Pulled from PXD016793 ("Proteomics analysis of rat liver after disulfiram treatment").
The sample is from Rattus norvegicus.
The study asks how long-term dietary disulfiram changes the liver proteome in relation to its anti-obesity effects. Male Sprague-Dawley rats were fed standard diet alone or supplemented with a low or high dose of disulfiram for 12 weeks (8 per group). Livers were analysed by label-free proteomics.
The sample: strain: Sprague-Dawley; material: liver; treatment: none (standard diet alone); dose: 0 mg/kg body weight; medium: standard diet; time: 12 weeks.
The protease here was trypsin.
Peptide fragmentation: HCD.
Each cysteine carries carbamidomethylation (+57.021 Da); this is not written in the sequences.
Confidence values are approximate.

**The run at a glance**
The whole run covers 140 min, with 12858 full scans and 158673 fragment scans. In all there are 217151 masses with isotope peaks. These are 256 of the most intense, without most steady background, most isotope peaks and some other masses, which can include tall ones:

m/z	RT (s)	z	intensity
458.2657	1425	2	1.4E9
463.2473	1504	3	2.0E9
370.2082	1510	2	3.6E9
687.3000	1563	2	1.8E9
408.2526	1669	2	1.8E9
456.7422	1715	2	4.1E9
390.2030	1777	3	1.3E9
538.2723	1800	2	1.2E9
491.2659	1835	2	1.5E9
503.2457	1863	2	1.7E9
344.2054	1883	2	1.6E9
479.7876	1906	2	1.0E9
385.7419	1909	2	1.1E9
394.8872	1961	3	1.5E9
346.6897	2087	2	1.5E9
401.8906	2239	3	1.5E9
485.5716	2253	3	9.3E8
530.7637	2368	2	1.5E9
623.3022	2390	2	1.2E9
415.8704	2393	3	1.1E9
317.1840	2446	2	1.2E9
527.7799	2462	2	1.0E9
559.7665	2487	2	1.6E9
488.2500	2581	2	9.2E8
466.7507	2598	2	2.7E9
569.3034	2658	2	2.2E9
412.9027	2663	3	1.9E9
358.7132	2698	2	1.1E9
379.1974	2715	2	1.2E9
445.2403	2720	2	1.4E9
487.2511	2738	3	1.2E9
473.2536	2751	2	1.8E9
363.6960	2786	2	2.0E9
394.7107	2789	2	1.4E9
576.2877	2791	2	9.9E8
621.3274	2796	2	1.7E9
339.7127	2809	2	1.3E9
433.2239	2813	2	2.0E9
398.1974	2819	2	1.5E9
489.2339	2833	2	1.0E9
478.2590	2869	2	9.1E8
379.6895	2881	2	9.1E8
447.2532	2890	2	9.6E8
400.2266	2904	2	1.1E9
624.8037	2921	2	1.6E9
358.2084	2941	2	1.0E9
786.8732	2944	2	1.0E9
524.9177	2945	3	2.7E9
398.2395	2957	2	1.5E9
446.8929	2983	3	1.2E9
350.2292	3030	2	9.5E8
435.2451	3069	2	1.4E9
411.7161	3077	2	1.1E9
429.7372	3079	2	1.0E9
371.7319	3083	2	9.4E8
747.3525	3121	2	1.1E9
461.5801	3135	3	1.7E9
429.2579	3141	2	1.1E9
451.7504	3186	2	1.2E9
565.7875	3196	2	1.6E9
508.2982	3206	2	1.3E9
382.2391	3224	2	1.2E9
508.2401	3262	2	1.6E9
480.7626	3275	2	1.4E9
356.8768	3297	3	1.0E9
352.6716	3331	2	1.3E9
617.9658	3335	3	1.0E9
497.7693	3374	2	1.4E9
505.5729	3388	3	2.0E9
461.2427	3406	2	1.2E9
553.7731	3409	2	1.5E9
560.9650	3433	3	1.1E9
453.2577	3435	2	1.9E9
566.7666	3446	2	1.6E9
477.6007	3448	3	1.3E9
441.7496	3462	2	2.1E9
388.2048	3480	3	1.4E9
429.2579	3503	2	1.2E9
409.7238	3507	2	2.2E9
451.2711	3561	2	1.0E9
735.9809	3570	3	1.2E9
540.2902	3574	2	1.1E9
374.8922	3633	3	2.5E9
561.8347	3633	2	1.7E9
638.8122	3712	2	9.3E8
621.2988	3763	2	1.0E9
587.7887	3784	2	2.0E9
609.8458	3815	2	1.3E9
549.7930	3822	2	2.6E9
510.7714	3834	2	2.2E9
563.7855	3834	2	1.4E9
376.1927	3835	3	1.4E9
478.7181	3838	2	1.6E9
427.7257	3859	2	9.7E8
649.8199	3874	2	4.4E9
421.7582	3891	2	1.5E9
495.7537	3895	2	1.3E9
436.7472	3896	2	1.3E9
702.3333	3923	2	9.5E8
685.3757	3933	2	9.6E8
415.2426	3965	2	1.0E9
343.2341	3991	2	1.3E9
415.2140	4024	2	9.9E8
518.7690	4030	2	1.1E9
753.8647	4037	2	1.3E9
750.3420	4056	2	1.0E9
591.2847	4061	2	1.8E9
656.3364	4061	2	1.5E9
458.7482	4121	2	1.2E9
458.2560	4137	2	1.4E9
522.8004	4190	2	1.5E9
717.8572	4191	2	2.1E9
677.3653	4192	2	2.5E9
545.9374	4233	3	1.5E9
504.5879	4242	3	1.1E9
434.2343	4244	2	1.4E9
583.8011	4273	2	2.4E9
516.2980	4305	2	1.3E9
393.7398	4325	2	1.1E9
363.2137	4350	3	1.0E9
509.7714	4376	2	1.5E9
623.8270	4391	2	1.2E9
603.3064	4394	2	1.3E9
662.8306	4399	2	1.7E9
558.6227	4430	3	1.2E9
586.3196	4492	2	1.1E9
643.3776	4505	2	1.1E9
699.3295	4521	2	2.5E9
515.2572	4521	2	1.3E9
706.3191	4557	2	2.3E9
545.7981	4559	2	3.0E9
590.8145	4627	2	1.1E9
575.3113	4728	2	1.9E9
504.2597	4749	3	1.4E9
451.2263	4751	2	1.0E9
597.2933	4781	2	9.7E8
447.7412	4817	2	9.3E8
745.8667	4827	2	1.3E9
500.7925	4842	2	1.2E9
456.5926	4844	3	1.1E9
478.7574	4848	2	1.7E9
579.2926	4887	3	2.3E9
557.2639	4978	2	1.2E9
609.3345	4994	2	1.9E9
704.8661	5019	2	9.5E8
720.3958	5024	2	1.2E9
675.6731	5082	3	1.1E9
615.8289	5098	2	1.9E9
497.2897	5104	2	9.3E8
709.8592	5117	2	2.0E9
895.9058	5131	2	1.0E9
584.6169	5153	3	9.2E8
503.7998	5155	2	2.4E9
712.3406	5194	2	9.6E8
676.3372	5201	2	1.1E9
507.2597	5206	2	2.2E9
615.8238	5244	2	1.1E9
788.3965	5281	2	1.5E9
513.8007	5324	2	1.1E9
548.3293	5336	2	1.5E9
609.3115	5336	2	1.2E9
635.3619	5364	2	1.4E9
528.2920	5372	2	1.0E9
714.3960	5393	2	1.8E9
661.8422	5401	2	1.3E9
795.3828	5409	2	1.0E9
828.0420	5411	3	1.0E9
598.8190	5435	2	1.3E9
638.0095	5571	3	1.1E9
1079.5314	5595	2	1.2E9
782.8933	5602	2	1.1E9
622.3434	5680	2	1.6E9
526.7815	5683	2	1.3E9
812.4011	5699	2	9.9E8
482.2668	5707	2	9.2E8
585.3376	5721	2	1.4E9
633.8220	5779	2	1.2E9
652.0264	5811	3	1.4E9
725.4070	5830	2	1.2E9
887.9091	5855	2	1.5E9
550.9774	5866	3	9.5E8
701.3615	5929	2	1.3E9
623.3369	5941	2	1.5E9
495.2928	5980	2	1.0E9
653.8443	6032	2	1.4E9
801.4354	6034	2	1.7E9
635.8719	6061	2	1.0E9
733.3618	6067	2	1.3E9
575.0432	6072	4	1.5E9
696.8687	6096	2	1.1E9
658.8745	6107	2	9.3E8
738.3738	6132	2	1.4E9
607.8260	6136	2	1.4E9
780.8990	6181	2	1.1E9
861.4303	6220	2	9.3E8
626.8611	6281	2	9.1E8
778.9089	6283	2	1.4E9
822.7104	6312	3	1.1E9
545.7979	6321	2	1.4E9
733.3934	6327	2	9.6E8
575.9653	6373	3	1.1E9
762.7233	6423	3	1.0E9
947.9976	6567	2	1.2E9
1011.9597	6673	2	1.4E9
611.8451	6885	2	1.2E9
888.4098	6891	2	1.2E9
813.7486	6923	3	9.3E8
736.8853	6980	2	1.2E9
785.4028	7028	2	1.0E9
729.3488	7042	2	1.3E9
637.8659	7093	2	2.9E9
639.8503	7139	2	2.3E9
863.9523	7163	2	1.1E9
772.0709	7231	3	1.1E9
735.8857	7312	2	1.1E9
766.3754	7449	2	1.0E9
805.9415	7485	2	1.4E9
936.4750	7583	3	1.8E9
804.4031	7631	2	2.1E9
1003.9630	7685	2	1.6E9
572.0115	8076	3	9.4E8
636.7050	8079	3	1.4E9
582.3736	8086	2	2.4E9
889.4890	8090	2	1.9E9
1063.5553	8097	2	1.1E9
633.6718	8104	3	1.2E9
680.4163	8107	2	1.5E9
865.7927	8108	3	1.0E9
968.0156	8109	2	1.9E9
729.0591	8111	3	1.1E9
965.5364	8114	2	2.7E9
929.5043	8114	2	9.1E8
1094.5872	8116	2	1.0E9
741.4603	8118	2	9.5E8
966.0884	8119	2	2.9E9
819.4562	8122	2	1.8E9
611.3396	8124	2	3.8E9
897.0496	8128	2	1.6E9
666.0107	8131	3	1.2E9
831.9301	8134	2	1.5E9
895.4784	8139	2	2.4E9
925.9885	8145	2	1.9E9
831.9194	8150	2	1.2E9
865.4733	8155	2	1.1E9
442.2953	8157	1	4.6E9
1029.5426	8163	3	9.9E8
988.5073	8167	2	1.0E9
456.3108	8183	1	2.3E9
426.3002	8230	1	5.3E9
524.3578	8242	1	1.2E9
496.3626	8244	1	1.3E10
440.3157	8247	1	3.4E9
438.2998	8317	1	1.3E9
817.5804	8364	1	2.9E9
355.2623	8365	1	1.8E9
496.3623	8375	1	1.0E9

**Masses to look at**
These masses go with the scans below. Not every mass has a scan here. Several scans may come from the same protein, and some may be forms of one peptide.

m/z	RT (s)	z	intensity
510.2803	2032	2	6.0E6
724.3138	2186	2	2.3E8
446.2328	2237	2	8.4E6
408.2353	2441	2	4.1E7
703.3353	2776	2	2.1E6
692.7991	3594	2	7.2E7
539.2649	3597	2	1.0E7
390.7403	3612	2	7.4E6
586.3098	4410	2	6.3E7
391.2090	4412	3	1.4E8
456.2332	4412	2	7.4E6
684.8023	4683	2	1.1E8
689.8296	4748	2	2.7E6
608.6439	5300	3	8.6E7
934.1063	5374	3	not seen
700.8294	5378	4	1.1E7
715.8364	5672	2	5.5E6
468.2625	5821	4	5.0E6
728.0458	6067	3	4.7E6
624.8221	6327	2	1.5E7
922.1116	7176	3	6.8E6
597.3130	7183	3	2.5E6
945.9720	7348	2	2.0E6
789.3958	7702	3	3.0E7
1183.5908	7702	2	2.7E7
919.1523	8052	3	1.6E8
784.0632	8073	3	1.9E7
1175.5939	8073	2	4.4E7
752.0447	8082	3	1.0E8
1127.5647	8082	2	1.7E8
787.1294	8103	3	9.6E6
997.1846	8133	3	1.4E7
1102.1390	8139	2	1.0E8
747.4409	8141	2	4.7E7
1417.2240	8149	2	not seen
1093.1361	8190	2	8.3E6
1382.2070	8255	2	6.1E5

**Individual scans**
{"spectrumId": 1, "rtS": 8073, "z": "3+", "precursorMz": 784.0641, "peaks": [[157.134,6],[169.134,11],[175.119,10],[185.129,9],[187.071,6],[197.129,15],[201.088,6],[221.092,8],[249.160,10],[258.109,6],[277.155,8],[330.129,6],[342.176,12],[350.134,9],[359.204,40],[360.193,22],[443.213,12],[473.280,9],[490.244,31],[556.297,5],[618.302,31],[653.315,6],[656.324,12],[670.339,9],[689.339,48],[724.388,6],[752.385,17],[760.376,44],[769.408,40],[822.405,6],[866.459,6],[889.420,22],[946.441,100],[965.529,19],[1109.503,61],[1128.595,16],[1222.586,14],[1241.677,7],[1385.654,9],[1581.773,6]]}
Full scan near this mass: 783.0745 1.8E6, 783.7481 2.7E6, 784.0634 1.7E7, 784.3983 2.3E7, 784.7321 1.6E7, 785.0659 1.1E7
Peptide: LAEELNVPVYLYGEAAQMPSR - very strong, 99%
From: Formimidoyltransferase-cyclodeaminase (Ftcd, O88618)
Peak identities:
157.134  a2
169.134  int. VP-CO
175.119  y1
185.129  b2
187.071  int. GE
197.129  int. VP
201.088  int. AE
221.092  int. YG
249.160  int. YL-CO
258.109  int. GEA
277.155  int. YL
330.129  int. AEE
342.176  y3-NH3
350.134  int. YGE
359.204  y3
360.193  int. PVY
443.213  b4
490.244  y4
556.297  b5
618.302  y5
653.315  b6-NH3
670.339  b6
689.339  y6
752.385  b7-NH3
760.376  y7
769.408  b7
866.459  b8
889.420  y8
946.441  y9
965.529  b9
1109.503  y10
1128.595  b10
1222.586  y11
1241.677  b11
1385.654  y12
1581.773  y14

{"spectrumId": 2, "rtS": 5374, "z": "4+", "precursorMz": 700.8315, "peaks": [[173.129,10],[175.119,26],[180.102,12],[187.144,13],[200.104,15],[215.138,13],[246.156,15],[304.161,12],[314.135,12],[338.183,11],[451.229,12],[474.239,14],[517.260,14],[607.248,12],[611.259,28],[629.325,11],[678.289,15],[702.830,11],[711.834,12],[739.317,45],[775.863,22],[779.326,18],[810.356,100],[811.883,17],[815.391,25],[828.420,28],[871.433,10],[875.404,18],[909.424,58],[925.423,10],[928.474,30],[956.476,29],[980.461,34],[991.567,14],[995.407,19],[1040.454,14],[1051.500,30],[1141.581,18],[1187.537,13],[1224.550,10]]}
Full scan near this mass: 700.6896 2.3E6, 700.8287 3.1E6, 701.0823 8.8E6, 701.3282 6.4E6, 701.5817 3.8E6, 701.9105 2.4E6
Peptide: TVHQNSIFHCPTQAQAAVAQCFER - very strong, 99%
From: Kynurenine--oxoglutarate transaminase 1 (Kyat1, Q08415)
Peak identities:
173.129  a2
175.119  y1
200.104  int. QA
304.161  y2
338.183  b3
451.229  y3
611.259  y4
702.830  b12-H2O²⁺
711.834  b12²⁺
739.317  y5
775.863  b13²⁺
810.356  y6
875.404  b15²⁺
909.424  y7
980.461  y8
1051.500  y9
1224.550  b10
Likely also present: IM(+15.99)NVIGEPIDER/2 at m/z 701.36, with b4 474.239, y5 629.325, y7 815.391, y8 928.474, y10 1141.581

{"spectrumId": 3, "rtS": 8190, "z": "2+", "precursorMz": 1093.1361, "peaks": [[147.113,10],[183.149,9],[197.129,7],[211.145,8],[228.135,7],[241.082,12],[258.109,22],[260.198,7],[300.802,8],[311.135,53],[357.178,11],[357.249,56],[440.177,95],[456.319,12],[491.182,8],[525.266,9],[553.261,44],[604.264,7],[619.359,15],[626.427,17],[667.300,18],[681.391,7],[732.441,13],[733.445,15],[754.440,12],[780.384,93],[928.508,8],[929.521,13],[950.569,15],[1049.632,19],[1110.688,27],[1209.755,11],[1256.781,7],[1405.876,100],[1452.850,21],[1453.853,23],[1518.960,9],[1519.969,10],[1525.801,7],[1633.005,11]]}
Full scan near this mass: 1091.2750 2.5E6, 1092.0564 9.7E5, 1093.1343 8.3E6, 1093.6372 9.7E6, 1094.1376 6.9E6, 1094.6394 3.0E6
Peptide: (-18.01)-EAQELNLPVVGSQLVGLVPLK - moderate, 75%; else anything else - very weak, 25%
From: Formimidoyltransferase-cyclodeaminase (Ftcd, O88618), if the peptide is right
Peak identities:
147.113  y1
183.149  int. LP-CO
197.129  int. PV
211.145  int. LP
228.135  int. LN
258.109  int. QE
260.198  y2
311.135  b3
357.178  int. ELN
357.249  y3
440.177  b4
456.319  y4
525.266  a5
553.261  b5
626.427  y6
667.300  b6
780.384  b7
1110.688  y11
1209.755  y12
1405.876  y14
1518.960  y15
1519.969  y15 isotope
1633.005  y16

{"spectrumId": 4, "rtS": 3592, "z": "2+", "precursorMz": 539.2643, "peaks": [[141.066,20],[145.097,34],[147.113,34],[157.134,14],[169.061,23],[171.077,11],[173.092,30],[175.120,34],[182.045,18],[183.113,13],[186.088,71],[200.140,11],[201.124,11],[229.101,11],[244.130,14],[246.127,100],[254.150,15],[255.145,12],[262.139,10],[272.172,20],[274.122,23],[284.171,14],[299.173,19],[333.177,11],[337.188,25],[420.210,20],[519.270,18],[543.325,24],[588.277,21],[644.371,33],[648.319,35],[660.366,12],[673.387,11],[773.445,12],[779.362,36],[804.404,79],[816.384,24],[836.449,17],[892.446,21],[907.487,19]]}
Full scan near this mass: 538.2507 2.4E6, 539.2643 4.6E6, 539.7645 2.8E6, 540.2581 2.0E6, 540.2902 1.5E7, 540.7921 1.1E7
Peptide: ANLMEVSADK - very strong, 99%
From: Lupus La protein homolog (Ssb, P38656)
Peak identities:
147.113  y1
169.061  b2-NH3
186.088  b2
244.130  y2-H2O
262.139  y2
299.173  b3
333.177  y3
420.210  y4
648.319  y6
779.362  y7
892.446  y8

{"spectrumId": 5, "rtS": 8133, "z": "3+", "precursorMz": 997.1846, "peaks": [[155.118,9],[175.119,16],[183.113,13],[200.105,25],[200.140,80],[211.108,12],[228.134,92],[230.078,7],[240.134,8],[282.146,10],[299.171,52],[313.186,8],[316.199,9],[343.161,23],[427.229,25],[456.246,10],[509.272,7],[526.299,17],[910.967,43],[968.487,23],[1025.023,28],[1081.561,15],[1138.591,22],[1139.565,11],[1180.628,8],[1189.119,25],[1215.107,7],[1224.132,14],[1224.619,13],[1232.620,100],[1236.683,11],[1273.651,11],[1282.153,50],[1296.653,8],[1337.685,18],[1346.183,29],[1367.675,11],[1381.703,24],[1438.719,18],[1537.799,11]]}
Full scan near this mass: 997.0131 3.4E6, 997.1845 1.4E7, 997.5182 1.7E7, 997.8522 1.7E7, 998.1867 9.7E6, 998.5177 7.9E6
Peptide: NLAQVSTNLLDFEVTALHTVYEEARR - strong, 90%
From: Formimidoyltransferase-cyclodeaminase (Ftcd, O88618)
Peak identities:
175.119  y1
200.105  int. AQ
200.140  a2
211.108  b2-NH3
228.134  b2
282.146  b3-NH3
299.171  b3
313.186  int. LAQ
427.229  b4
456.246  int. NLLD
509.272  b5-NH3
526.299  b5
910.967  y15²⁺
968.487  y16²⁺
1025.023  y17²⁺
1081.561  y18²⁺
1138.591  y19²⁺
1189.119  y20²⁺
1224.132  y21-NH3²⁺
1232.620  y21²⁺
1273.651  y10
1282.153  y22²⁺
1337.685  y23-NH3²⁺
1346.183  y23²⁺
1381.703  y24²⁺

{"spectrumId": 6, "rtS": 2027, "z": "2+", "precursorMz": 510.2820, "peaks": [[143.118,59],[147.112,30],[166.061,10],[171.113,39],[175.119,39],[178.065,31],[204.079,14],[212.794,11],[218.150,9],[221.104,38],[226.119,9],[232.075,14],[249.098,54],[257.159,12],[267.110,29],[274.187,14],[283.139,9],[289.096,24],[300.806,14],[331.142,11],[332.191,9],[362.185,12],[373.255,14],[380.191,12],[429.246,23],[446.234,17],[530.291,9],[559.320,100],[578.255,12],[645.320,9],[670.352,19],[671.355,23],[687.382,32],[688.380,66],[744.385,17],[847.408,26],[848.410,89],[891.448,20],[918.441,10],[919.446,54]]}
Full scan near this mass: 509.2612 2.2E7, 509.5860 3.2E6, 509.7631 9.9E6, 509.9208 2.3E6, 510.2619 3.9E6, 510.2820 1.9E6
Peptide: KFVDTPGQK - very strong, 99%
From: Lupus La protein homolog (Ssb, P38656)
Peak identities:
147.112  y1
257.159  y2-H2O
283.139  int. PGQ
332.191  y3
429.246  y4
446.234  y8²⁺
530.291  y5
645.320  y6
670.352  b6-H2O
744.385  y7
891.448  y8
Likely also present: VACQGEVVR/2 at m/z 509.26, with b2 171.113, y1 175.119, y2 274.187, b3 331.142, y3 373.255, y5 559.320, y7 847.408, y8 918.441

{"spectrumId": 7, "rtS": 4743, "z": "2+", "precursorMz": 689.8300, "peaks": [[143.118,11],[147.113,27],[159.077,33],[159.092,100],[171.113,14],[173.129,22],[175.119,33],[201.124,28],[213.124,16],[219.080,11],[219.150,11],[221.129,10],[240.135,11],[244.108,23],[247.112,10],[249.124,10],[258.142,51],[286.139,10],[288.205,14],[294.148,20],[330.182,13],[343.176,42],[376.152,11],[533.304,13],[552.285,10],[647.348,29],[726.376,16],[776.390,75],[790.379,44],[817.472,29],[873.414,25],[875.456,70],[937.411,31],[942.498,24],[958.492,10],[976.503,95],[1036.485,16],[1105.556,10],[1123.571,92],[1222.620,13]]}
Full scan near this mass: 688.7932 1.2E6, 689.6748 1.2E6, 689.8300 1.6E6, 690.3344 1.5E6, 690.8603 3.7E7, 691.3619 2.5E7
Peptide: VGWVM(+15.99)GPDNIM(+15.99)K - strong, 90%
From: Kynurenine--oxoglutarate transaminase 1 (Kyat1, Q08415)
Peak identities:
147.113  y1
159.092  Imm-W
294.148  y2
343.176  b3
726.376  y7-CH4SO
790.379  y7
873.414  y8-CH4SO
937.411  y8
1036.485  y9

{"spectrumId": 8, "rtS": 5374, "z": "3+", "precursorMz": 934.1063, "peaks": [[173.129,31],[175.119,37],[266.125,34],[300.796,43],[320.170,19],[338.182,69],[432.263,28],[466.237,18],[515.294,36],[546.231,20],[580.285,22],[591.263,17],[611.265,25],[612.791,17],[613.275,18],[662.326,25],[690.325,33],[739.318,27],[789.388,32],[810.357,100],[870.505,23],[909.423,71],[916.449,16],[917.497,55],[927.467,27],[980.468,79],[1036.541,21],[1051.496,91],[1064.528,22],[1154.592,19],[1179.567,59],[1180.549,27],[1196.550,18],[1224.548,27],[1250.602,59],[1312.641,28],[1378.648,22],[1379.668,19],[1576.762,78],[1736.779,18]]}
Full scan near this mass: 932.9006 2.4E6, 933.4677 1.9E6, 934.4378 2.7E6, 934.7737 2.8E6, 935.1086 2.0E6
Same neutral mass as scan 2, in a different charge state and at about the same time. Recurring here: that scan's b10, y1, y4, y5, y6, y7, y8 and y9.
Peptide: TVHQNSIFHCPTQAQAAVAQCFER - very strong, 99%
From: Kynurenine--oxoglutarate transaminase 1 (Kyat1, Q08415)
Peak identities:
173.129  a2
175.119  y1
266.125  int. HQ
320.170  b3-H2O
338.182  b3
466.237  b4
580.285  b5
611.265  y4
612.791  b10²⁺
739.318  y5
810.357  y6
909.423  y7
927.467  b8
980.468  y8
1051.496  y9
1064.528  b9
1179.567  y10
1224.548  b10
1250.602  y11
1378.648  y12
1576.762  y14
1736.779  y15

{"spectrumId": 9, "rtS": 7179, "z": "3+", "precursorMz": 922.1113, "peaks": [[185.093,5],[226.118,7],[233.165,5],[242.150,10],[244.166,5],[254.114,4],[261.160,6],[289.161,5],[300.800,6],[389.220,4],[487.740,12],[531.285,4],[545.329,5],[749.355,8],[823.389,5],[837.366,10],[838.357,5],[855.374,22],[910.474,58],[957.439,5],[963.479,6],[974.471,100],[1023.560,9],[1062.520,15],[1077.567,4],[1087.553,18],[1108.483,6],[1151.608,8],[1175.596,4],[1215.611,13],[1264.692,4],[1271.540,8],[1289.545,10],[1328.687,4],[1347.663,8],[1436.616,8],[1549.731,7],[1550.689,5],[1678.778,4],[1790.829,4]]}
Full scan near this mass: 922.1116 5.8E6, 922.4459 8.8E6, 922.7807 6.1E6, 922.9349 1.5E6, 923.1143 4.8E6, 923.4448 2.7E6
Peptide: EQQHFGQPSSYFLQLPQAM(+15.99)ELNR - strong, 90%
From: Kynurenine--oxoglutarate transaminase 1 (Kyat1, Q08415)
Peak identities:
185.093  int. PS
226.118  int. QP
233.165  int. FL-CO
242.150  int. LQ
261.160  int. FL
289.161  y2
389.220  int. FLQ
487.740  y8²⁺
531.285  y4
749.355  y6
837.366  b7-H2O
838.357  b7-NH3
855.374  b7
910.474  y8-CH4SO
957.439  y8-NH3
974.471  y8
1023.560  y9-CH4SO
1087.553  y9
1108.483  b10-H2O
1151.608  y10-CH4SO
1215.611  y10
1264.692  y11-CH4SO
1271.540  b11-H2O
1289.545  b11
1328.687  y11
1436.616  b12
1549.731  b13
1790.829  b15

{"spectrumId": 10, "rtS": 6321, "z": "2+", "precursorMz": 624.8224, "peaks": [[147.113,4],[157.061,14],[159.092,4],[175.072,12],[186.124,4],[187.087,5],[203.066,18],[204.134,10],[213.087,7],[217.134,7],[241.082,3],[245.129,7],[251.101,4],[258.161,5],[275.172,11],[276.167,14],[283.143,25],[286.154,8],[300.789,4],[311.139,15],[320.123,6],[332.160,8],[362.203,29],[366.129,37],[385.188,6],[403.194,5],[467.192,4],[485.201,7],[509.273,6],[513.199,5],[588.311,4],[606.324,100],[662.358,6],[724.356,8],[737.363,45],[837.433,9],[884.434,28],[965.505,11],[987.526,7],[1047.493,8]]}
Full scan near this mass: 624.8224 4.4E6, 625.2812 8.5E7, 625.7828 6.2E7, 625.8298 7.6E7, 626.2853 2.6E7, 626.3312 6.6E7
Peptide: unassigned
Several fragments fit a peptide of similar m/z: SDYFMPFSAGK/2 at m/z 625.28, with y1 147.113, b2 203.066, y2 204.134, y3 275.172, y4 362.203, b3 366.129, y5 509.273, b4 513.199, y6 606.324, y7 737.363, y8 884.434, y9 1047.493

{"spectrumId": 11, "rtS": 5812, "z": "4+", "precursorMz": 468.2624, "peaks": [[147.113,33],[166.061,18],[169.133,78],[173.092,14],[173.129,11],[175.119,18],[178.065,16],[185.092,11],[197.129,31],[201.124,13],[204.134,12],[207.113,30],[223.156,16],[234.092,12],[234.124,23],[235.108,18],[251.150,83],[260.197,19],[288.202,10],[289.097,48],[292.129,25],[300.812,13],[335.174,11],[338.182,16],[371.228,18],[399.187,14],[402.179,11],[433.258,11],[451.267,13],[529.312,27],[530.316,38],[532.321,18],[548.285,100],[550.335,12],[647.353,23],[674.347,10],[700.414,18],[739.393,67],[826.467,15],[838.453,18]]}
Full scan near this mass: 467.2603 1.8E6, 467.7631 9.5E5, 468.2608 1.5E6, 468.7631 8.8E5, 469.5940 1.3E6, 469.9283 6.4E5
Peptide: LHSLVKPSVDFVCQLK - very strong, 99%
From: Glutathione S-transferase LANCL1 (Lancl1, Q9QX69)
Peak identities:
147.113  y1
223.156  a2
251.150  b2
260.197  y2
338.182  b3
371.228  y3-NH3
399.187  int. PSVD
402.179  int. CQL
433.258  b4-H2O
451.267  b4
532.321  b5-H2O
548.285  y4
550.335  b5
647.353  y5

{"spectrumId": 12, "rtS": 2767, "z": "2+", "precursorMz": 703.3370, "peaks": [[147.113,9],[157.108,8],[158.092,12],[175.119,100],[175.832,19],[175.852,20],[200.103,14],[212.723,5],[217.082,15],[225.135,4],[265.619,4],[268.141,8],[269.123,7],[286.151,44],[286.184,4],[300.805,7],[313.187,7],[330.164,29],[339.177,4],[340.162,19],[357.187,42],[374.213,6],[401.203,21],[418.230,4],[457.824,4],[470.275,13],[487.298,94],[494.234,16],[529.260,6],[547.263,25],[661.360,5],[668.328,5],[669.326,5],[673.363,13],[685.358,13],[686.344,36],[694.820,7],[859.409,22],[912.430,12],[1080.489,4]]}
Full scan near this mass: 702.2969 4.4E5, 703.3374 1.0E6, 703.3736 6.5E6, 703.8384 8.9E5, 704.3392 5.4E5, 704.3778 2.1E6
Peptide: RQFDHLDSTMR - moderate, 65%; else anything else - very weak, 35%
From: Formimidoyltransferase-cyclodeaminase (Ftcd, O88618), if the peptide is right
Peak identities:
157.108  y1-H2O
158.092  y1-NH3
175.119  y1
268.141  b2-NH3
494.234  y4
547.263  b4
694.820  p-NH3²⁺
859.409  y7
912.430  b7

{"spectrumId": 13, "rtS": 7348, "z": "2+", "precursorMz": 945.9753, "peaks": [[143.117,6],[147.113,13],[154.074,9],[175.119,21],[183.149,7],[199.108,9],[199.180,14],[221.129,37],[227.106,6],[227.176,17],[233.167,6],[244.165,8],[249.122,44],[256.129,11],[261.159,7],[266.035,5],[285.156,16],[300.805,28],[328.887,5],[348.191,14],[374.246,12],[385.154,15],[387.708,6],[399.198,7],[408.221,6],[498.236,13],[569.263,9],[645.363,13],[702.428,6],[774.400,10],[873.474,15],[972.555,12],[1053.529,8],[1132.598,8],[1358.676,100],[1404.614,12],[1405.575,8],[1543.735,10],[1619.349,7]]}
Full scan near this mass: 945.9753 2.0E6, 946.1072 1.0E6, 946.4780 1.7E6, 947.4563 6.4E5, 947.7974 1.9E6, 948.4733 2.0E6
Peptide: TFVGQPECVVEGALSAAR - very strong, 99%
From: Formimidoyltransferase-cyclodeaminase (Ftcd, O88618)
Peak identities:
175.119  y1
221.129  a2
249.122  b2
285.156  int. VGQ
348.191  b3
645.363  y7
774.400  y8
873.474  y9
972.555  y10
1132.598  y11
1358.676  y13
1543.735  y15

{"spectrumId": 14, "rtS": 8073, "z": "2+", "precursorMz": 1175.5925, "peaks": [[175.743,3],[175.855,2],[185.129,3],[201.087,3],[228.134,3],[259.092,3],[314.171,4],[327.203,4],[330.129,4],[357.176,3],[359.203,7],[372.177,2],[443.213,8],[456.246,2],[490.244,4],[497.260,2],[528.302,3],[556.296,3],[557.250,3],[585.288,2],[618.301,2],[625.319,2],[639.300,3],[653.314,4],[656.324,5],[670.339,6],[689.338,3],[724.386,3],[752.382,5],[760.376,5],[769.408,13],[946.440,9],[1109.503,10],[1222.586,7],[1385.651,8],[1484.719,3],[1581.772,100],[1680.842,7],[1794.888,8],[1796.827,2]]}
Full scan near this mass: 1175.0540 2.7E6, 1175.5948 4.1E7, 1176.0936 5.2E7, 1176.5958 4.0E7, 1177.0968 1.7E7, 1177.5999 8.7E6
The same neutral mass as scan 1, in a different charge state and at about the same time. The peaks in common include that scan's y5, y6, y7, y9, y10, y11, y12 and y14.
Peptide: LAEELNVPVYLYGEAAQMPSR - very strong, 99%
From: Formimidoyltransferase-cyclodeaminase (Ftcd, O88618)
Peak identities:
185.129  b2
201.087  int. AE
228.134  int. LN
259.092  int. EE
314.171  b3
327.203  int. LNV
330.129  int. AEE
357.176  int. ELN
359.203  y3
372.177  int. EEL
443.213  b4
456.246  int. ELNV
490.244  y4
528.302  a5
556.296  b5
618.301  y5
653.314  b6-NH3
670.339  b6
689.338  y6
752.382  b7-NH3
760.376  y7
769.408  b7
946.440  y9
1109.503  y10
1222.586  y11
1385.651  y12
1484.719  y13
1581.772  y14
1680.842  y15
1794.888  y16

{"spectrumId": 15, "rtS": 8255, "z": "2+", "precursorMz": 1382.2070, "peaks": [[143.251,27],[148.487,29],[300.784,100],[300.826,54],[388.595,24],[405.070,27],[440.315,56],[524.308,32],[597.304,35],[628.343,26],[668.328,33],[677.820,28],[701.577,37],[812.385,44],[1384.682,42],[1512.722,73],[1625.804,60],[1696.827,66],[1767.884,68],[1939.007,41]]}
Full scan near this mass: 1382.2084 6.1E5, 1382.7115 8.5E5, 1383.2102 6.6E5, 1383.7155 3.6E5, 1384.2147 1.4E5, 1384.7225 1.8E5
Peptide: SAAPGGGSVAAAVAALGAALASMVGQMTYGR - weak, 60%; else anything else - weak, 40%
From: Formimidoyltransferase-cyclodeaminase (Ftcd, O88618), if the peptide is right
Peak identities:
812.385  y7
1384.682  y13
1512.722  y15
1625.804  y16
1696.827  y17
1767.884  y18

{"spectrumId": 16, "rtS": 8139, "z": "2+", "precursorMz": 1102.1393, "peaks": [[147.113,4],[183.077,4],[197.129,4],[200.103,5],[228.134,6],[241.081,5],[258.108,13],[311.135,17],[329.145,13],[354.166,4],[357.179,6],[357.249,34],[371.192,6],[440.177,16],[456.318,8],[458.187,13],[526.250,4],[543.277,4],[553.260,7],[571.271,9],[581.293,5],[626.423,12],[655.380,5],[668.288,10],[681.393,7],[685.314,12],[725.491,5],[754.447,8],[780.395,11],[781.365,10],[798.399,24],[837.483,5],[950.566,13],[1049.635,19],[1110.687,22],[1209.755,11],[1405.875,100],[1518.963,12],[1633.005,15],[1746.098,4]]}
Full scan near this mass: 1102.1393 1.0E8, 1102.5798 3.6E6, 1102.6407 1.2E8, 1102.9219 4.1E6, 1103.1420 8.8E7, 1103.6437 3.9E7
Peptide: EAQELNLPVVGSQLVGLVPLK - very strong, 98%
From: Formimidoyltransferase-cyclodeaminase (Ftcd, O88618)
Peak identities:
147.113  y1
183.077  b2-H2O
197.129  int. PV
200.103  int. AQ
228.134  int. LN
258.108  int. QE
311.135  b3-H2O
329.145  b3
357.179  int. ELN
357.249  y3
371.192  int. QEL
440.177  b4-H2O
456.318  y4
458.187  b4
543.277  a5
553.260  b5-H2O
571.271  b5
626.423  y6
668.288  b6-NH3
685.314  b6
725.491  y7
780.395  b7-H2O
781.365  b7-NH3
798.399  b7
1110.687  y11
1209.755  y12
1405.875  y14
1518.963  y15
1633.005  y16
1746.098  y17

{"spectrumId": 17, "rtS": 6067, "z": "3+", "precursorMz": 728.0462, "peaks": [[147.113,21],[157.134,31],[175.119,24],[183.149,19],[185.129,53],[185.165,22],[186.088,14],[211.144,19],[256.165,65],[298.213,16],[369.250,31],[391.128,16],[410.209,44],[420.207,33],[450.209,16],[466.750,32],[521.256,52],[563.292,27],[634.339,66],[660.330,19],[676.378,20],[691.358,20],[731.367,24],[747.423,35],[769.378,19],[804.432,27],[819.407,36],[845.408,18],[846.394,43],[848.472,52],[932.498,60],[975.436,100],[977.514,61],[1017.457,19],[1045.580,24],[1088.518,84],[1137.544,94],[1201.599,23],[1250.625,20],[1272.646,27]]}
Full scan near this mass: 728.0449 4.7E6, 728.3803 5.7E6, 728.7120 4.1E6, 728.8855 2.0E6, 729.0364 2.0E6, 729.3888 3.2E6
Peptide: IPQSHIQQICETILTSGEK - very strong, 99%
From: Glutathione S-transferase LANCL1 (Lancl1, Q9QX69)
Peak identities:
147.113  y1
183.149  a2
211.144  b2
391.128  int. CET
420.207  y4
450.209  int. PQSH
466.750  b8²⁺
521.256  y5
563.292  b5
634.339  y6
676.378  b6
747.423  y7
804.432  b7
848.472  y8
932.498  b8
977.514  y9
1045.580  b9
1137.544  y10
1250.625  y11
Likely also present: ALALLEDEEQAVR/2 at m/z 728.89, with y1 175.119, b2 185.129, b3 256.165, b4 369.250, y6 731.367, y7 846.394, y8 975.436, y9 1088.518, y10 1201.599, y11 1272.646

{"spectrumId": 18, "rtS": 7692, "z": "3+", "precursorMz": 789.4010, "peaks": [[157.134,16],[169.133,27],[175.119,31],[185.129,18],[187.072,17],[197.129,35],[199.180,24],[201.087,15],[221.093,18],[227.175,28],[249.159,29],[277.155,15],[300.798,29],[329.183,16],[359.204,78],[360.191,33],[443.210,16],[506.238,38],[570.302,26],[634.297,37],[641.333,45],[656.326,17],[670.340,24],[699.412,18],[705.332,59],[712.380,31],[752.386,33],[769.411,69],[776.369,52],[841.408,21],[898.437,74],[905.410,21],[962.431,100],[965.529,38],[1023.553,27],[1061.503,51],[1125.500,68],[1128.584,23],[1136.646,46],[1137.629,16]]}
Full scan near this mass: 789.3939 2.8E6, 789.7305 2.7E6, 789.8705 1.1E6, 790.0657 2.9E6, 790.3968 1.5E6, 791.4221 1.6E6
Against scan 1, the neutral mass is about 16.01 Da heavier. The peaks in common include scan 1's b2, b4, b6, b7, b9, b10, y1 and y3. Shifted by that mass: scan 1's y7 to 776.369, y8 to 905.410, y9 to 962.431, y10 to 1125.500.
Peptide: LAEELNVPVYLYGEAAQM(+15.99)PSR - strong, 90%
From: Formimidoyltransferase-cyclodeaminase (Ftcd, O88618)
Peak identities:
157.134  a2
169.133  int. VP-CO
175.119  y1
185.129  b2
187.072  int. GE
197.129  int. VP
201.087  int. AE
221.093  int. YG
249.159  int. YL-CO
277.155  int. YL
359.204  y3
360.191  int. PVY
443.210  b4
506.238  y4
570.302  y5-CH4SO
634.297  y5
641.333  y6-CH4SO
670.340  b6
705.332  y6
752.386  b7-NH3
769.411  b7
776.369  y7
898.437  y9-CH4SO
905.410  y8
962.431  y9
965.529  b9
1061.503  y10-CH4SO
1125.500  y10
1128.584  b10

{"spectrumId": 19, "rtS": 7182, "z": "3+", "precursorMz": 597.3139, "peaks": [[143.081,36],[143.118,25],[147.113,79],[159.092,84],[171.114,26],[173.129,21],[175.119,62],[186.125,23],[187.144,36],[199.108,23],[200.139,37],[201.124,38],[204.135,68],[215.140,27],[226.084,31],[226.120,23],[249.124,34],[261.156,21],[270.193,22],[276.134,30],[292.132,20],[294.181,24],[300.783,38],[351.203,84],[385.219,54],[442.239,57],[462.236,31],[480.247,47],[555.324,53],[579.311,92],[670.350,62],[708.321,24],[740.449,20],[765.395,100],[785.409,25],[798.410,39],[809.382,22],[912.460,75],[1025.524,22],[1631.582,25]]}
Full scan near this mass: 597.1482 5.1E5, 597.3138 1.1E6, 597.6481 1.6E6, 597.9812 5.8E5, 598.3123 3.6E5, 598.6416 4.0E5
Peptide: RLDGIDQNLWVEFGK - very strong, 99%
From: Kynurenine--oxoglutarate transaminase 1 (Kyat1, Q08415)
Peak identities:
143.118  int. GI-CO
147.113  y1
159.092  Imm-W
171.114  int. GI
186.125  y2-H2O
204.135  y2
270.193  b2
351.203  y3
385.219  b3
442.239  b4
462.236  y4-H2O
480.247  y4
555.324  b5
579.311  y5
670.350  b6
765.395  y6
798.410  b7
912.460  b8
1025.524  b9

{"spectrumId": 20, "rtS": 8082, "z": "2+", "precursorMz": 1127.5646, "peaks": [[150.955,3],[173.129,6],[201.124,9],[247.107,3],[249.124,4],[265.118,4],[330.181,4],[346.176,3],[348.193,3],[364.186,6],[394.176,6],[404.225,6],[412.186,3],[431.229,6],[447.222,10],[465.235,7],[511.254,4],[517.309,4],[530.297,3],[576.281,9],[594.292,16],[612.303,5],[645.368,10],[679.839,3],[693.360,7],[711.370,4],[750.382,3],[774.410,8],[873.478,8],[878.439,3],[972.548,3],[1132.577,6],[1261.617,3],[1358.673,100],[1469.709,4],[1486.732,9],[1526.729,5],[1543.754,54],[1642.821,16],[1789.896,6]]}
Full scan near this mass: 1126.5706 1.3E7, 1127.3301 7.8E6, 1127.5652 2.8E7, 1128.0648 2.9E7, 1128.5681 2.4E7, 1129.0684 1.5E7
Relative to scan 13, the neutral mass is about 363.18 Da heavier. Shared peaks include scan 13's y7, y8, y9, y10, y11, y13 and y15. Shifted by that mass: that scan's b2 to 612.303 (b5 here), b3 to 711.370 (b6 here).
Peptide: TVYTFVGQPECVVEGALSAAR - very strong, 99%
From: Formimidoyltransferase-cyclodeaminase (Ftcd, O88618)
Peak identities:
173.129  a2
201.124  b2
247.107  int. YT-H2O
249.124  int. TF
265.118  int. YT
330.181  int. TFV-H2O
346.176  b3-H2O
348.193  int. TFV
364.186  b3
394.176  int. YTF-H2O
404.225  y4
412.186  int. YTF
447.222  b4-H2O
465.235  b4
511.254  int. VYTF
517.309  y5
594.292  b5-H2O
612.303  b5
645.368  y7
679.839  y13²⁺
693.360  b6-H2O
711.370  b6
750.382  b7-H2O
774.410  y8
873.478  y9
878.439  b8-H2O
972.548  y10
1132.577  y11
1261.617  y12
1358.673  y13
1469.709  y14-NH3
1486.732  y14
1526.729  y15-NH3
1543.754  y15
1642.821  y16
1789.896  y17

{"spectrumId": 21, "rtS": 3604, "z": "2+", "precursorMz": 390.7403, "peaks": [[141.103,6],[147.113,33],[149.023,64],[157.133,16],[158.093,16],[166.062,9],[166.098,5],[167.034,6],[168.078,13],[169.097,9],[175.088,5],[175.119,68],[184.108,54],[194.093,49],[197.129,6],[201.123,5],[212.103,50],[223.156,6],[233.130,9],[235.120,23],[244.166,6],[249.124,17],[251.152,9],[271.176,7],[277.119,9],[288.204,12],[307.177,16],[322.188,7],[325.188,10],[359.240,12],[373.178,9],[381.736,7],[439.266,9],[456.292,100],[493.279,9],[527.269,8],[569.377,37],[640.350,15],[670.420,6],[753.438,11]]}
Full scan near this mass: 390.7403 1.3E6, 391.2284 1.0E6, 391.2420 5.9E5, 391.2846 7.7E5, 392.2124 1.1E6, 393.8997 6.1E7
Peptide: QT(-18.01)LPAIR - moderate, 80%; else anything else - very weak, 20%
From: Formimidoyltransferase-cyclodeaminase (Ftcd, O88618), if the peptide is right
Peak identities:
141.103  int. PA-CO
158.093  y1-NH3
169.097  int. PA
175.119  y1
184.108  a2
194.093  b2-H2O
197.129  int. T(-18.01)L
212.103  b2
271.176  y2-NH3
288.204  y2
307.177  b3-H2O
325.188  b3
359.240  y3
381.736  p-H2O²⁺
439.266  y4-NH3
456.292  y4
493.279  b5
569.377  y5

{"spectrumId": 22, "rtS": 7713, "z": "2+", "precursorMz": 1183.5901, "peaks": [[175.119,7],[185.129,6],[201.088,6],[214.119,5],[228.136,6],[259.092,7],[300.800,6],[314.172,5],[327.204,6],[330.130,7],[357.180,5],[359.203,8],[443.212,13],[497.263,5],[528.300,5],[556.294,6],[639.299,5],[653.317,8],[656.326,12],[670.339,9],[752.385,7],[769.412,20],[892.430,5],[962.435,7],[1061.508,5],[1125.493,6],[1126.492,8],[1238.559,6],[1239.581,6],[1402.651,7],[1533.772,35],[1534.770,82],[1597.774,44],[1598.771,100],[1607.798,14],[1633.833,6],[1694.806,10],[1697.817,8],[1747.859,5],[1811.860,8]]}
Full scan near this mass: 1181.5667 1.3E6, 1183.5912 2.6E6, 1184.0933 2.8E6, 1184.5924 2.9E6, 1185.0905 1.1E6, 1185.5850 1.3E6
The same neutral mass as scan 18, at another charge and at about the same time. The peaks in common include that scan's b2, b4, b6, b7, y1, y3, y9 and y10.
Peptide: LAEELNVPVYLYGEAAQM(+15.99)PSR - very strong, 99%
From: Formimidoyltransferase-cyclodeaminase (Ftcd, O88618)
Peak identities:
175.119  y1
185.129  b2
314.172  b3
327.204  int. LNV
330.130  int. AEE
359.203  y3
443.212  b4
528.300  a5
556.294  b5
653.317  b6-NH3
670.339  b6
752.385  b7-NH3
769.412  b7
962.435  y9
1125.493  y10
1126.492  y10 isotope
1533.772  y14-CH4SO
1597.774  y14

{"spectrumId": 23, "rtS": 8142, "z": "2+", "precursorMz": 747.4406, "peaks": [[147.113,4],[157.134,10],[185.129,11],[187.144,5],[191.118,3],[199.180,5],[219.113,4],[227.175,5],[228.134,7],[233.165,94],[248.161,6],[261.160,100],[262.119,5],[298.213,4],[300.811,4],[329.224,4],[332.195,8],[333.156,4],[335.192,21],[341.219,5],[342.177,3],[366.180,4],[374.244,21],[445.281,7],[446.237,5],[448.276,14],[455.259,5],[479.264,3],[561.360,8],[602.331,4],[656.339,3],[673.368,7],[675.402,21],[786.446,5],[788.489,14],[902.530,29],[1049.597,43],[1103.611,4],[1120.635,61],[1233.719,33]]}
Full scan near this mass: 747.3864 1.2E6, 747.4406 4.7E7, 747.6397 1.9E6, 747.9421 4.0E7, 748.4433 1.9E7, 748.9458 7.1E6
Peptide: FLIAFNINLLSTK - very strong, 99%
From: Formimidoyltransferase-cyclodeaminase (Ftcd, O88618)
Peak identities:
147.113  y1
157.134  int. IA-CO
185.129  int. IA
191.118  int. AF-CO
199.180  int. LI-CO
219.113  int. AF
227.175  int. LI
228.134  int. NI
233.165  a2
248.161  y2
261.160  b2
262.119  int. FN
298.213  int. LIA
332.195  int. IAF
333.156  int. AFN
335.192  y3
341.219  int. INL
342.177  int. NIN
374.244  b3
445.281  b4
446.237  int. IAFN
448.276  y4
455.259  int. NINL
561.360  y5
675.402  y6
788.489  y7
902.530  y8
1049.597  y9
1103.611  y10-NH3
1120.635  y10
1233.719  y11

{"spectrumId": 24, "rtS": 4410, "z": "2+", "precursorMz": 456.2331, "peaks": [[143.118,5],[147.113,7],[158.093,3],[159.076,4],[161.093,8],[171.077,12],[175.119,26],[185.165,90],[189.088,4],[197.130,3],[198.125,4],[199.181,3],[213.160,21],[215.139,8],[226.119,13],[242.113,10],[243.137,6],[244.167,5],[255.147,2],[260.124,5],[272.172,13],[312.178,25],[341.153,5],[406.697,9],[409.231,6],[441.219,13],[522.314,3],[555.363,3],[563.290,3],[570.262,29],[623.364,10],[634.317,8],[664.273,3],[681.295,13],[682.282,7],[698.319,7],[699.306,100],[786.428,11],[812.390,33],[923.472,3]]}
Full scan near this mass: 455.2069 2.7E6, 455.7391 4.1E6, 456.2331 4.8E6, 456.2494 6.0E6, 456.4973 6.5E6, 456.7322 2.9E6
Peptide: VLEEEHR - very strong, 99%
From: Formimidoyltransferase-cyclodeaminase (Ftcd, O88618)
Peak identities:
158.093  y1-NH3
175.119  y1
185.165  a2
213.160  b2
312.178  y2
341.153  y5-H2O²⁺
406.697  y6²⁺
441.219  y3
570.262  y4
681.295  y5-H2O
682.282  y5-NH3
699.306  y5
812.390  y6

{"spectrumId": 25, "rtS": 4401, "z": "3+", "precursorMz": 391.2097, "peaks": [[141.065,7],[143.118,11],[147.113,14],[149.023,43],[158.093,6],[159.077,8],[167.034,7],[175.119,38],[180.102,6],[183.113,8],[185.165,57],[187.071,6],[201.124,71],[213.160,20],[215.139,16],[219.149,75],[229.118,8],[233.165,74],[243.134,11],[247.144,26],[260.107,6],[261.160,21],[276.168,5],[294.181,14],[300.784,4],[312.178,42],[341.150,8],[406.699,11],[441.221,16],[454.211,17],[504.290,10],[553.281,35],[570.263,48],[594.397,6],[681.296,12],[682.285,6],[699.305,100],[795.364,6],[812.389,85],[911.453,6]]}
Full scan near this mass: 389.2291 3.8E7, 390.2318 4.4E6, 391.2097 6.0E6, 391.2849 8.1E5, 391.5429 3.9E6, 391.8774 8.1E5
Against scan 24, the neutral mass is about 260.16 Da heavier. The two peak together, so the shorter may have broken off the longer in the ion source. The peaks in common include that scan's y1, y2, y3, y4, y5, y6 and y6²⁺.
Peptide: LFVLEEEHR - very strong, 99%
From: Formimidoyltransferase-cyclodeaminase (Ftcd, O88618)
Peak identities:
158.093  y1-NH3
175.119  y1
185.165  int. VL-CO
213.160  int. VL
215.139  int. LE-CO
219.149  int. FV-CO
233.165  a2
243.134  int. LE
247.144  int. FV
261.160  b2
312.178  y2
341.150  y5-H2O²⁺
406.699  y6²⁺
441.221  y3
570.263  y4
681.296  y5-H2O
682.285  y5-NH3
699.305  y5
795.364  y6-NH3
812.389  y6
911.453  y7

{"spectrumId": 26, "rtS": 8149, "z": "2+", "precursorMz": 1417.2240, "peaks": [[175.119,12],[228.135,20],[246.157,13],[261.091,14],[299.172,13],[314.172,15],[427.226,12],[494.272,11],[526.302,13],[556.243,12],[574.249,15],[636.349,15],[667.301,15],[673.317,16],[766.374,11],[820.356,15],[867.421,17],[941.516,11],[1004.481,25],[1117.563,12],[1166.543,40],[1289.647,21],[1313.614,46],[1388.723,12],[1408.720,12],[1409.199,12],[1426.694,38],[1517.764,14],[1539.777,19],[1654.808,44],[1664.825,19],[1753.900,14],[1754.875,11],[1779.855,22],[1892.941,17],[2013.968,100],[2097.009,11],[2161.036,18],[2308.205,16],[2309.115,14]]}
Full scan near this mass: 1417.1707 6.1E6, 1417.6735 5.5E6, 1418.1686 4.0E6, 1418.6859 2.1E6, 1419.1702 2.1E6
Compared with scan 5, this peptide measures about 156.10 Da lighter. The peaks in common include scan 5's b2, b3, b4, b5 and y1. Shifted by that mass: scan 5's y10 to 1117.563 (y9 here).
Peptide: NLAQVSTNLLDFEVTALHTVYEEAR - very strong, 99%
From: Formimidoyltransferase-cyclodeaminase (Ftcd, O88618)
Peak identities:
175.119  y1
228.135  b2
246.157  y2
299.172  b3
427.226  b4
526.302  b5
667.301  y5
766.374  y6
867.421  y7
1004.481  y8
1117.563  y9
1289.647  y11
1388.723  y12
1408.720  p-NH3²⁺
1517.764  y13
1664.825  y14
1779.855  y15
1892.941  y16
Likely also present: EALM(+15.99)EVMPYVDILFGNETEAATFAR/2 at m/z 1417.18, with b3 314.172, y4 494.272, y6 636.349, b7 820.356, y11 1166.543, y12 1313.614, y13 1426.694, y14 1539.777, y15 1654.808

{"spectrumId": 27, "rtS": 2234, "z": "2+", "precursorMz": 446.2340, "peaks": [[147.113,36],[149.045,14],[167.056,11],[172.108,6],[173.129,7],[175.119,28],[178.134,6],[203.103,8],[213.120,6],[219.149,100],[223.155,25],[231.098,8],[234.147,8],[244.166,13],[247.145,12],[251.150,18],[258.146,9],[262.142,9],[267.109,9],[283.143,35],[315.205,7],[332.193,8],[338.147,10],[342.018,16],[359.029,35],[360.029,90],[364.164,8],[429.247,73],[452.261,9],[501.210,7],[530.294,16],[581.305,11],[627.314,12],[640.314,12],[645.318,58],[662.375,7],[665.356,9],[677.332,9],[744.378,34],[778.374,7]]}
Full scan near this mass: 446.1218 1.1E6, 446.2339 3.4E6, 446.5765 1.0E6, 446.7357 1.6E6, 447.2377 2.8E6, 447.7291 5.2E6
Relative to scan 6, the neutral mass is about 128.10 Da lighter. Shared peaks include that scan's y1, y3, y4, y5 and y6.
Peptide: FVDTPGQK - very strong, 99%
From: Lupus La protein homolog (Ssb, P38656)
Peak identities:
147.113  y1
219.149  a2
247.145  b2
258.146  y2-NH3
283.143  int. PGQ
332.193  y3
429.247  y4
530.294  y5
627.314  y6-H2O
645.318  y6

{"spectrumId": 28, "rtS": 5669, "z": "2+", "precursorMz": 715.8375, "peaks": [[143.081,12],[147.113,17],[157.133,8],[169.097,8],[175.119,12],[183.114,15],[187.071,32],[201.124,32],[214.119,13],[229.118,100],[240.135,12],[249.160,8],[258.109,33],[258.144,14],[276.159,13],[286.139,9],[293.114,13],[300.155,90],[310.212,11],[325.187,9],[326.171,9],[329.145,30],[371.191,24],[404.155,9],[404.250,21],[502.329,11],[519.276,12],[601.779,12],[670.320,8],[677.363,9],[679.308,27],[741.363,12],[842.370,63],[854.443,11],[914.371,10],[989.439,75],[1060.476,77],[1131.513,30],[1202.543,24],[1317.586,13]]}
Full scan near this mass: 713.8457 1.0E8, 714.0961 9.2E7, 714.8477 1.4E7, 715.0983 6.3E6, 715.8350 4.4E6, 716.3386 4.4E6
Peptide: LDAAAFYCDKEK - very strong, 99%
From: Formimidoyltransferase-cyclodeaminase (Ftcd, O88618)
Peak identities:
143.081  int. AA
147.113  y1
187.071  int. DA
201.124  a2
214.119  int. AAA
229.118  b2
258.109  int. DAA
258.144  y2-H2O
300.155  b3
329.145  int. DAAA
371.191  b4
404.250  y3
519.276  y4
601.779  y10²⁺
679.308  y5
842.370  y6
989.439  y7
1060.476  y8
1131.513  y9
1202.543  y10
1317.586  y11

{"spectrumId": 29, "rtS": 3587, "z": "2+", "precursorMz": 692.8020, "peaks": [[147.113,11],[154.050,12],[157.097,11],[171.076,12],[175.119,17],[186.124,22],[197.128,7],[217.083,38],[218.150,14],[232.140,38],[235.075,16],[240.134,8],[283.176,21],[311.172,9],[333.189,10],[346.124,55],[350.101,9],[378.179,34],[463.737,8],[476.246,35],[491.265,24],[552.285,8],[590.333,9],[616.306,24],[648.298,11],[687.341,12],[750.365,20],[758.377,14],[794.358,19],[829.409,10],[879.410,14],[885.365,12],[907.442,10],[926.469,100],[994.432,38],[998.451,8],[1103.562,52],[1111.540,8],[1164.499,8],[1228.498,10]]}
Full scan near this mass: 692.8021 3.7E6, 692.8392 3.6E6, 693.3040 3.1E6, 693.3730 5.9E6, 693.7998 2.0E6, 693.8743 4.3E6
Peptide: GVSM(+15.99)DECVLCAK - very strong, 99%
From: Formimidoyltransferase-cyclodeaminase (Ftcd, O88618)
Peak identities:
147.113  y1
157.097  b2
218.150  y2
350.101  int. SM(+15.99)D
378.179  y3
491.265  y4
590.333  y5
750.365  y6
879.410  y7
994.432  y8
1164.499  y10-CH4SO
1228.498  y10
Likely also present: TDELPAAAPADSAR/2 at m/z 692.84, with y1 175.119, b2 217.083, y3 333.189, b3 346.124, y6 616.306, y7 687.341, y8 758.377, y10 926.469

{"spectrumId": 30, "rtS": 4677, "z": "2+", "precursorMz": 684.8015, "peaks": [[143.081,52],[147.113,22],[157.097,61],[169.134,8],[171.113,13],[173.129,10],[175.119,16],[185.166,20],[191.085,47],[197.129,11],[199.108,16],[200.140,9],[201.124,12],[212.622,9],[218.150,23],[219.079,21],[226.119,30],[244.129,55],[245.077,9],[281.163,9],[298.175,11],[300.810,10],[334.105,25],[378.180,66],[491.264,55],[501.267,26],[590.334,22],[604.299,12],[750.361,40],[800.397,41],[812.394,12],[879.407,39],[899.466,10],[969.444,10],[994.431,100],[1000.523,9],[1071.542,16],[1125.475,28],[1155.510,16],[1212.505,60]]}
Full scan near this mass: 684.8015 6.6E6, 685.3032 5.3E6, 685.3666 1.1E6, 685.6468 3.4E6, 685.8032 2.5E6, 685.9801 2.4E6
Compared with scan 29, this peptide measures about 16.00 Da lighter. Shared peaks include that scan's y1, y2, y3, y4, y5, y6, y7 and y8. Shifted by that mass: that scan's y10 to 1212.505.
Peptide: GVSMDECVLCAK - very strong, 99%
From: Formimidoyltransferase-cyclodeaminase (Ftcd, O88618)
Peak identities:
147.113  y1
157.097  b2
191.085  int. SM-CO
200.140  y2-H2O
201.124  y2-NH3
218.150  y2
219.079  int. SM
226.119  b3-H2O
244.129  b3
245.077  int. DE
334.105  int. SMD
378.180  y3
491.264  y4
590.334  y5
750.361  y6
879.407  y7
994.431  y8
1125.475  y9
1212.505  y10
Likely also present: TPVATVPAMPQEK/2 at m/z 684.86, with b2 199.108, b3 298.175, y4 501.267, y7 800.397, y8 899.466

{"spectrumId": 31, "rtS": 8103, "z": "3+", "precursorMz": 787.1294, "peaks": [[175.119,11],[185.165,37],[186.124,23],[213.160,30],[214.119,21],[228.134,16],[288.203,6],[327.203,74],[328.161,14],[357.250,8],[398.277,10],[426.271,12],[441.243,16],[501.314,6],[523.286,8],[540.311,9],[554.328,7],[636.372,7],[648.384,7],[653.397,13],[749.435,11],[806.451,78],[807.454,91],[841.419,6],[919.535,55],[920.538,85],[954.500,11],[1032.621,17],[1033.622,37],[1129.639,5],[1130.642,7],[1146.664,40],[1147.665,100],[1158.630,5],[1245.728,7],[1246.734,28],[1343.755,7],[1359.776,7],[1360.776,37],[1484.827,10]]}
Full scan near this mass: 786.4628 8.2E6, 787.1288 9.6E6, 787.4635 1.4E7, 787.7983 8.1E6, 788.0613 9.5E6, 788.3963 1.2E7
Relative to scan 16, the neutral mass is about 156.10 Da heavier. Recurring here: that scan's y3. Moved by the same mass: that scan's b6 to 841.419 (b7 here), b7 to 954.500 (b8 here).
Peptide: REAQELNLPVVGSQLVGLVPLK - weak, 60%; else anything else - weak, 40%
From: Formimidoyltransferase-cyclodeaminase (Ftcd, O88618), if the peptide is right
Peak identities:
357.250  y3
841.419  b7
954.500  b8

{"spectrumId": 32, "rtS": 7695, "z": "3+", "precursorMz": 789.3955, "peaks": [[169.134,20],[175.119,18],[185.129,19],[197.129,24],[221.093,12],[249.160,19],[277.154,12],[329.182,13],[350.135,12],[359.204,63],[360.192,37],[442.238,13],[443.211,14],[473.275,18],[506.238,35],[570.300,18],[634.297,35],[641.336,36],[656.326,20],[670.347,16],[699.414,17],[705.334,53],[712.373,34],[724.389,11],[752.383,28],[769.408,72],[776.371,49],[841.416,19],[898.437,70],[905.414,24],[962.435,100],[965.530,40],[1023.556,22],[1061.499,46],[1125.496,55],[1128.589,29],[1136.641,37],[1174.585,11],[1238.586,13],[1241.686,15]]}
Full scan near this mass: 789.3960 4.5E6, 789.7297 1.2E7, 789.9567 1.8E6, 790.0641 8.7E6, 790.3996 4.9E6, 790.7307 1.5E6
The same neutral mass as scan 22, in a different charge state and at about the same time. Recurring here: that scan's b2, b4, b6, b7, y1, y3, y9 and y10.
Peptide: LAEELNVPVYLYGEAAQM(+15.99)PSR - very strong, 99%
From: Formimidoyltransferase-cyclodeaminase (Ftcd, O88618)
Peak identities:
169.134  int. VP-CO
175.119  y1
185.129  b2
197.129  int. VP
221.093  int. YG
249.160  int. YL-CO
277.154  int. YL
350.135  int. YGE
359.204  y3
360.192  int. PVY
442.238  y4-CH4SO
443.211  b4
473.275  int. PVYL
506.238  y4
570.300  y5-CH4SO
634.297  y5
641.336  y6-CH4SO
670.347  b6
705.334  y6
712.373  y7-CH4SO
752.383  b7-NH3
769.408  b7
776.371  y7
841.416  y8-CH4SO
898.437  y9-CH4SO
905.414  y8
962.435  y9
965.530  b9
1061.499  y10-CH4SO
1125.496  y10
1128.589  b10
1174.585  y11-CH4SO
1238.586  y11
1241.686  b11

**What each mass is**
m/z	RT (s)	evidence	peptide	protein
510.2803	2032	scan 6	KFVDTPGQK	Ssb
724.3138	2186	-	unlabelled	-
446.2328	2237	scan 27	FVDTPGQK	Ssb
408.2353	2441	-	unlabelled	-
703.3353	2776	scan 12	RQFDHLDSTMR (uncertain)	Ftcd, if the peptide is right
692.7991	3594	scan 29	GVSM(+15.99)DECVLCAK	Ftcd
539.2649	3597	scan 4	ANLMEVSADK	Ssb
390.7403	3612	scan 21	QT(-18.01)LPAIR (uncertain)	Ftcd, if the peptide is right
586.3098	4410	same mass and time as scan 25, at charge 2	LFVLEEEHR	Ftcd
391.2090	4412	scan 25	LFVLEEEHR	Ftcd
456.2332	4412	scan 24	VLEEEHR	Ftcd
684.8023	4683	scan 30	GVSMDECVLCAK	Ftcd
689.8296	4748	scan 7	VGWVM(+15.99)GPDNIM(+15.99)K	Kyat1
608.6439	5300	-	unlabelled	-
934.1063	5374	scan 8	TVHQNSIFHCPTQAQAAVAQCFER	Kyat1
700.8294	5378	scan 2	TVHQNSIFHCPTQAQAAVAQCFER	Kyat1
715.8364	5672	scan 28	LDAAAFYCDKEK	Ftcd
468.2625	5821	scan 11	LHSLVKPSVDFVCQLK	Lancl1
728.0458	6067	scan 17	IPQSHIQQICETILTSGEK	Lancl1
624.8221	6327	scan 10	unlabelled	-
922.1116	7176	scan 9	EQQHFGQPSSYFLQLPQAM(+15.99)ELNR	Kyat1
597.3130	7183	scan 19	RLDGIDQNLWVEFGK	Kyat1
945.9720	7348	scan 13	TFVGQPECVVEGALSAAR	Ftcd
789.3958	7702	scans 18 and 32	LAEELNVPVYLYGEAAQM(+15.99)PSR	Ftcd
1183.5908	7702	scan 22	LAEELNVPVYLYGEAAQM(+15.99)PSR	Ftcd
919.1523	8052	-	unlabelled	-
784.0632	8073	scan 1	LAEELNVPVYLYGEAAQMPSR	Ftcd
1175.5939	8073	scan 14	LAEELNVPVYLYGEAAQMPSR	Ftcd
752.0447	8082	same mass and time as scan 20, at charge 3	TVYTFVGQPECVVEGALSAAR	Ftcd
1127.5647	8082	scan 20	TVYTFVGQPECVVEGALSAAR	Ftcd
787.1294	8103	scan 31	REAQELNLPVVGSQLVGLVPLK (uncertain)	Ftcd, if the peptide is right
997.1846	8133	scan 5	NLAQVSTNLLDFEVTALHTVYEEARR	Ftcd
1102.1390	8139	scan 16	EAQELNLPVVGSQLVGLVPLK	Ftcd
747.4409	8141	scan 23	FLIAFNINLLSTK	Ftcd
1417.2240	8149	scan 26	NLAQVSTNLLDFEVTALHTVYEEAR	Ftcd
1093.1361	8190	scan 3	(-18.01)-EAQELNLPVVGSQLVGLVPLK (uncertain)	Ftcd, if the peptide is right
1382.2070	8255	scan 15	SAAPGGGSVAAAVAALGAALASMVGQMTYGR (uncertain)	Ftcd, if the peptide is right

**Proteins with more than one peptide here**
- Scans 1, 5, 13, 14, 16, 18, 20, 22, 23, 24, 25, 26, 28, 29, 30 and 32: 11 peptides of Formimidoyltransferase-cyclodeaminase (Ftcd, O88618). These scans cover residues 47-67, 98-109, 115-135, 181-193, 230-276 and 279-299 of its 541 residues. Scans 3, 12, 15, 21 and 31 may belong here too.
- Scans 2, 7, 8, 9 and 19: 4 peptides of Kynurenine--oxoglutarate transaminase 1 (Kyat1, Q08415). These scans cover residues 9-23, 256-267 and 271-317 of its 423 residues.
- Scans 4, 6 and 27: 3 peptides of Lupus La protein homolog (Ssb, P38656). These scans cover residues 77-86 and 166-174 of its 415 residues.
- Scans 11 and 17: 2 peptides of Glutathione S-transferase LANCL1 (Lancl1, Q9QX69). These scans cover residues 174-192 and 240-255 of its 399 residues.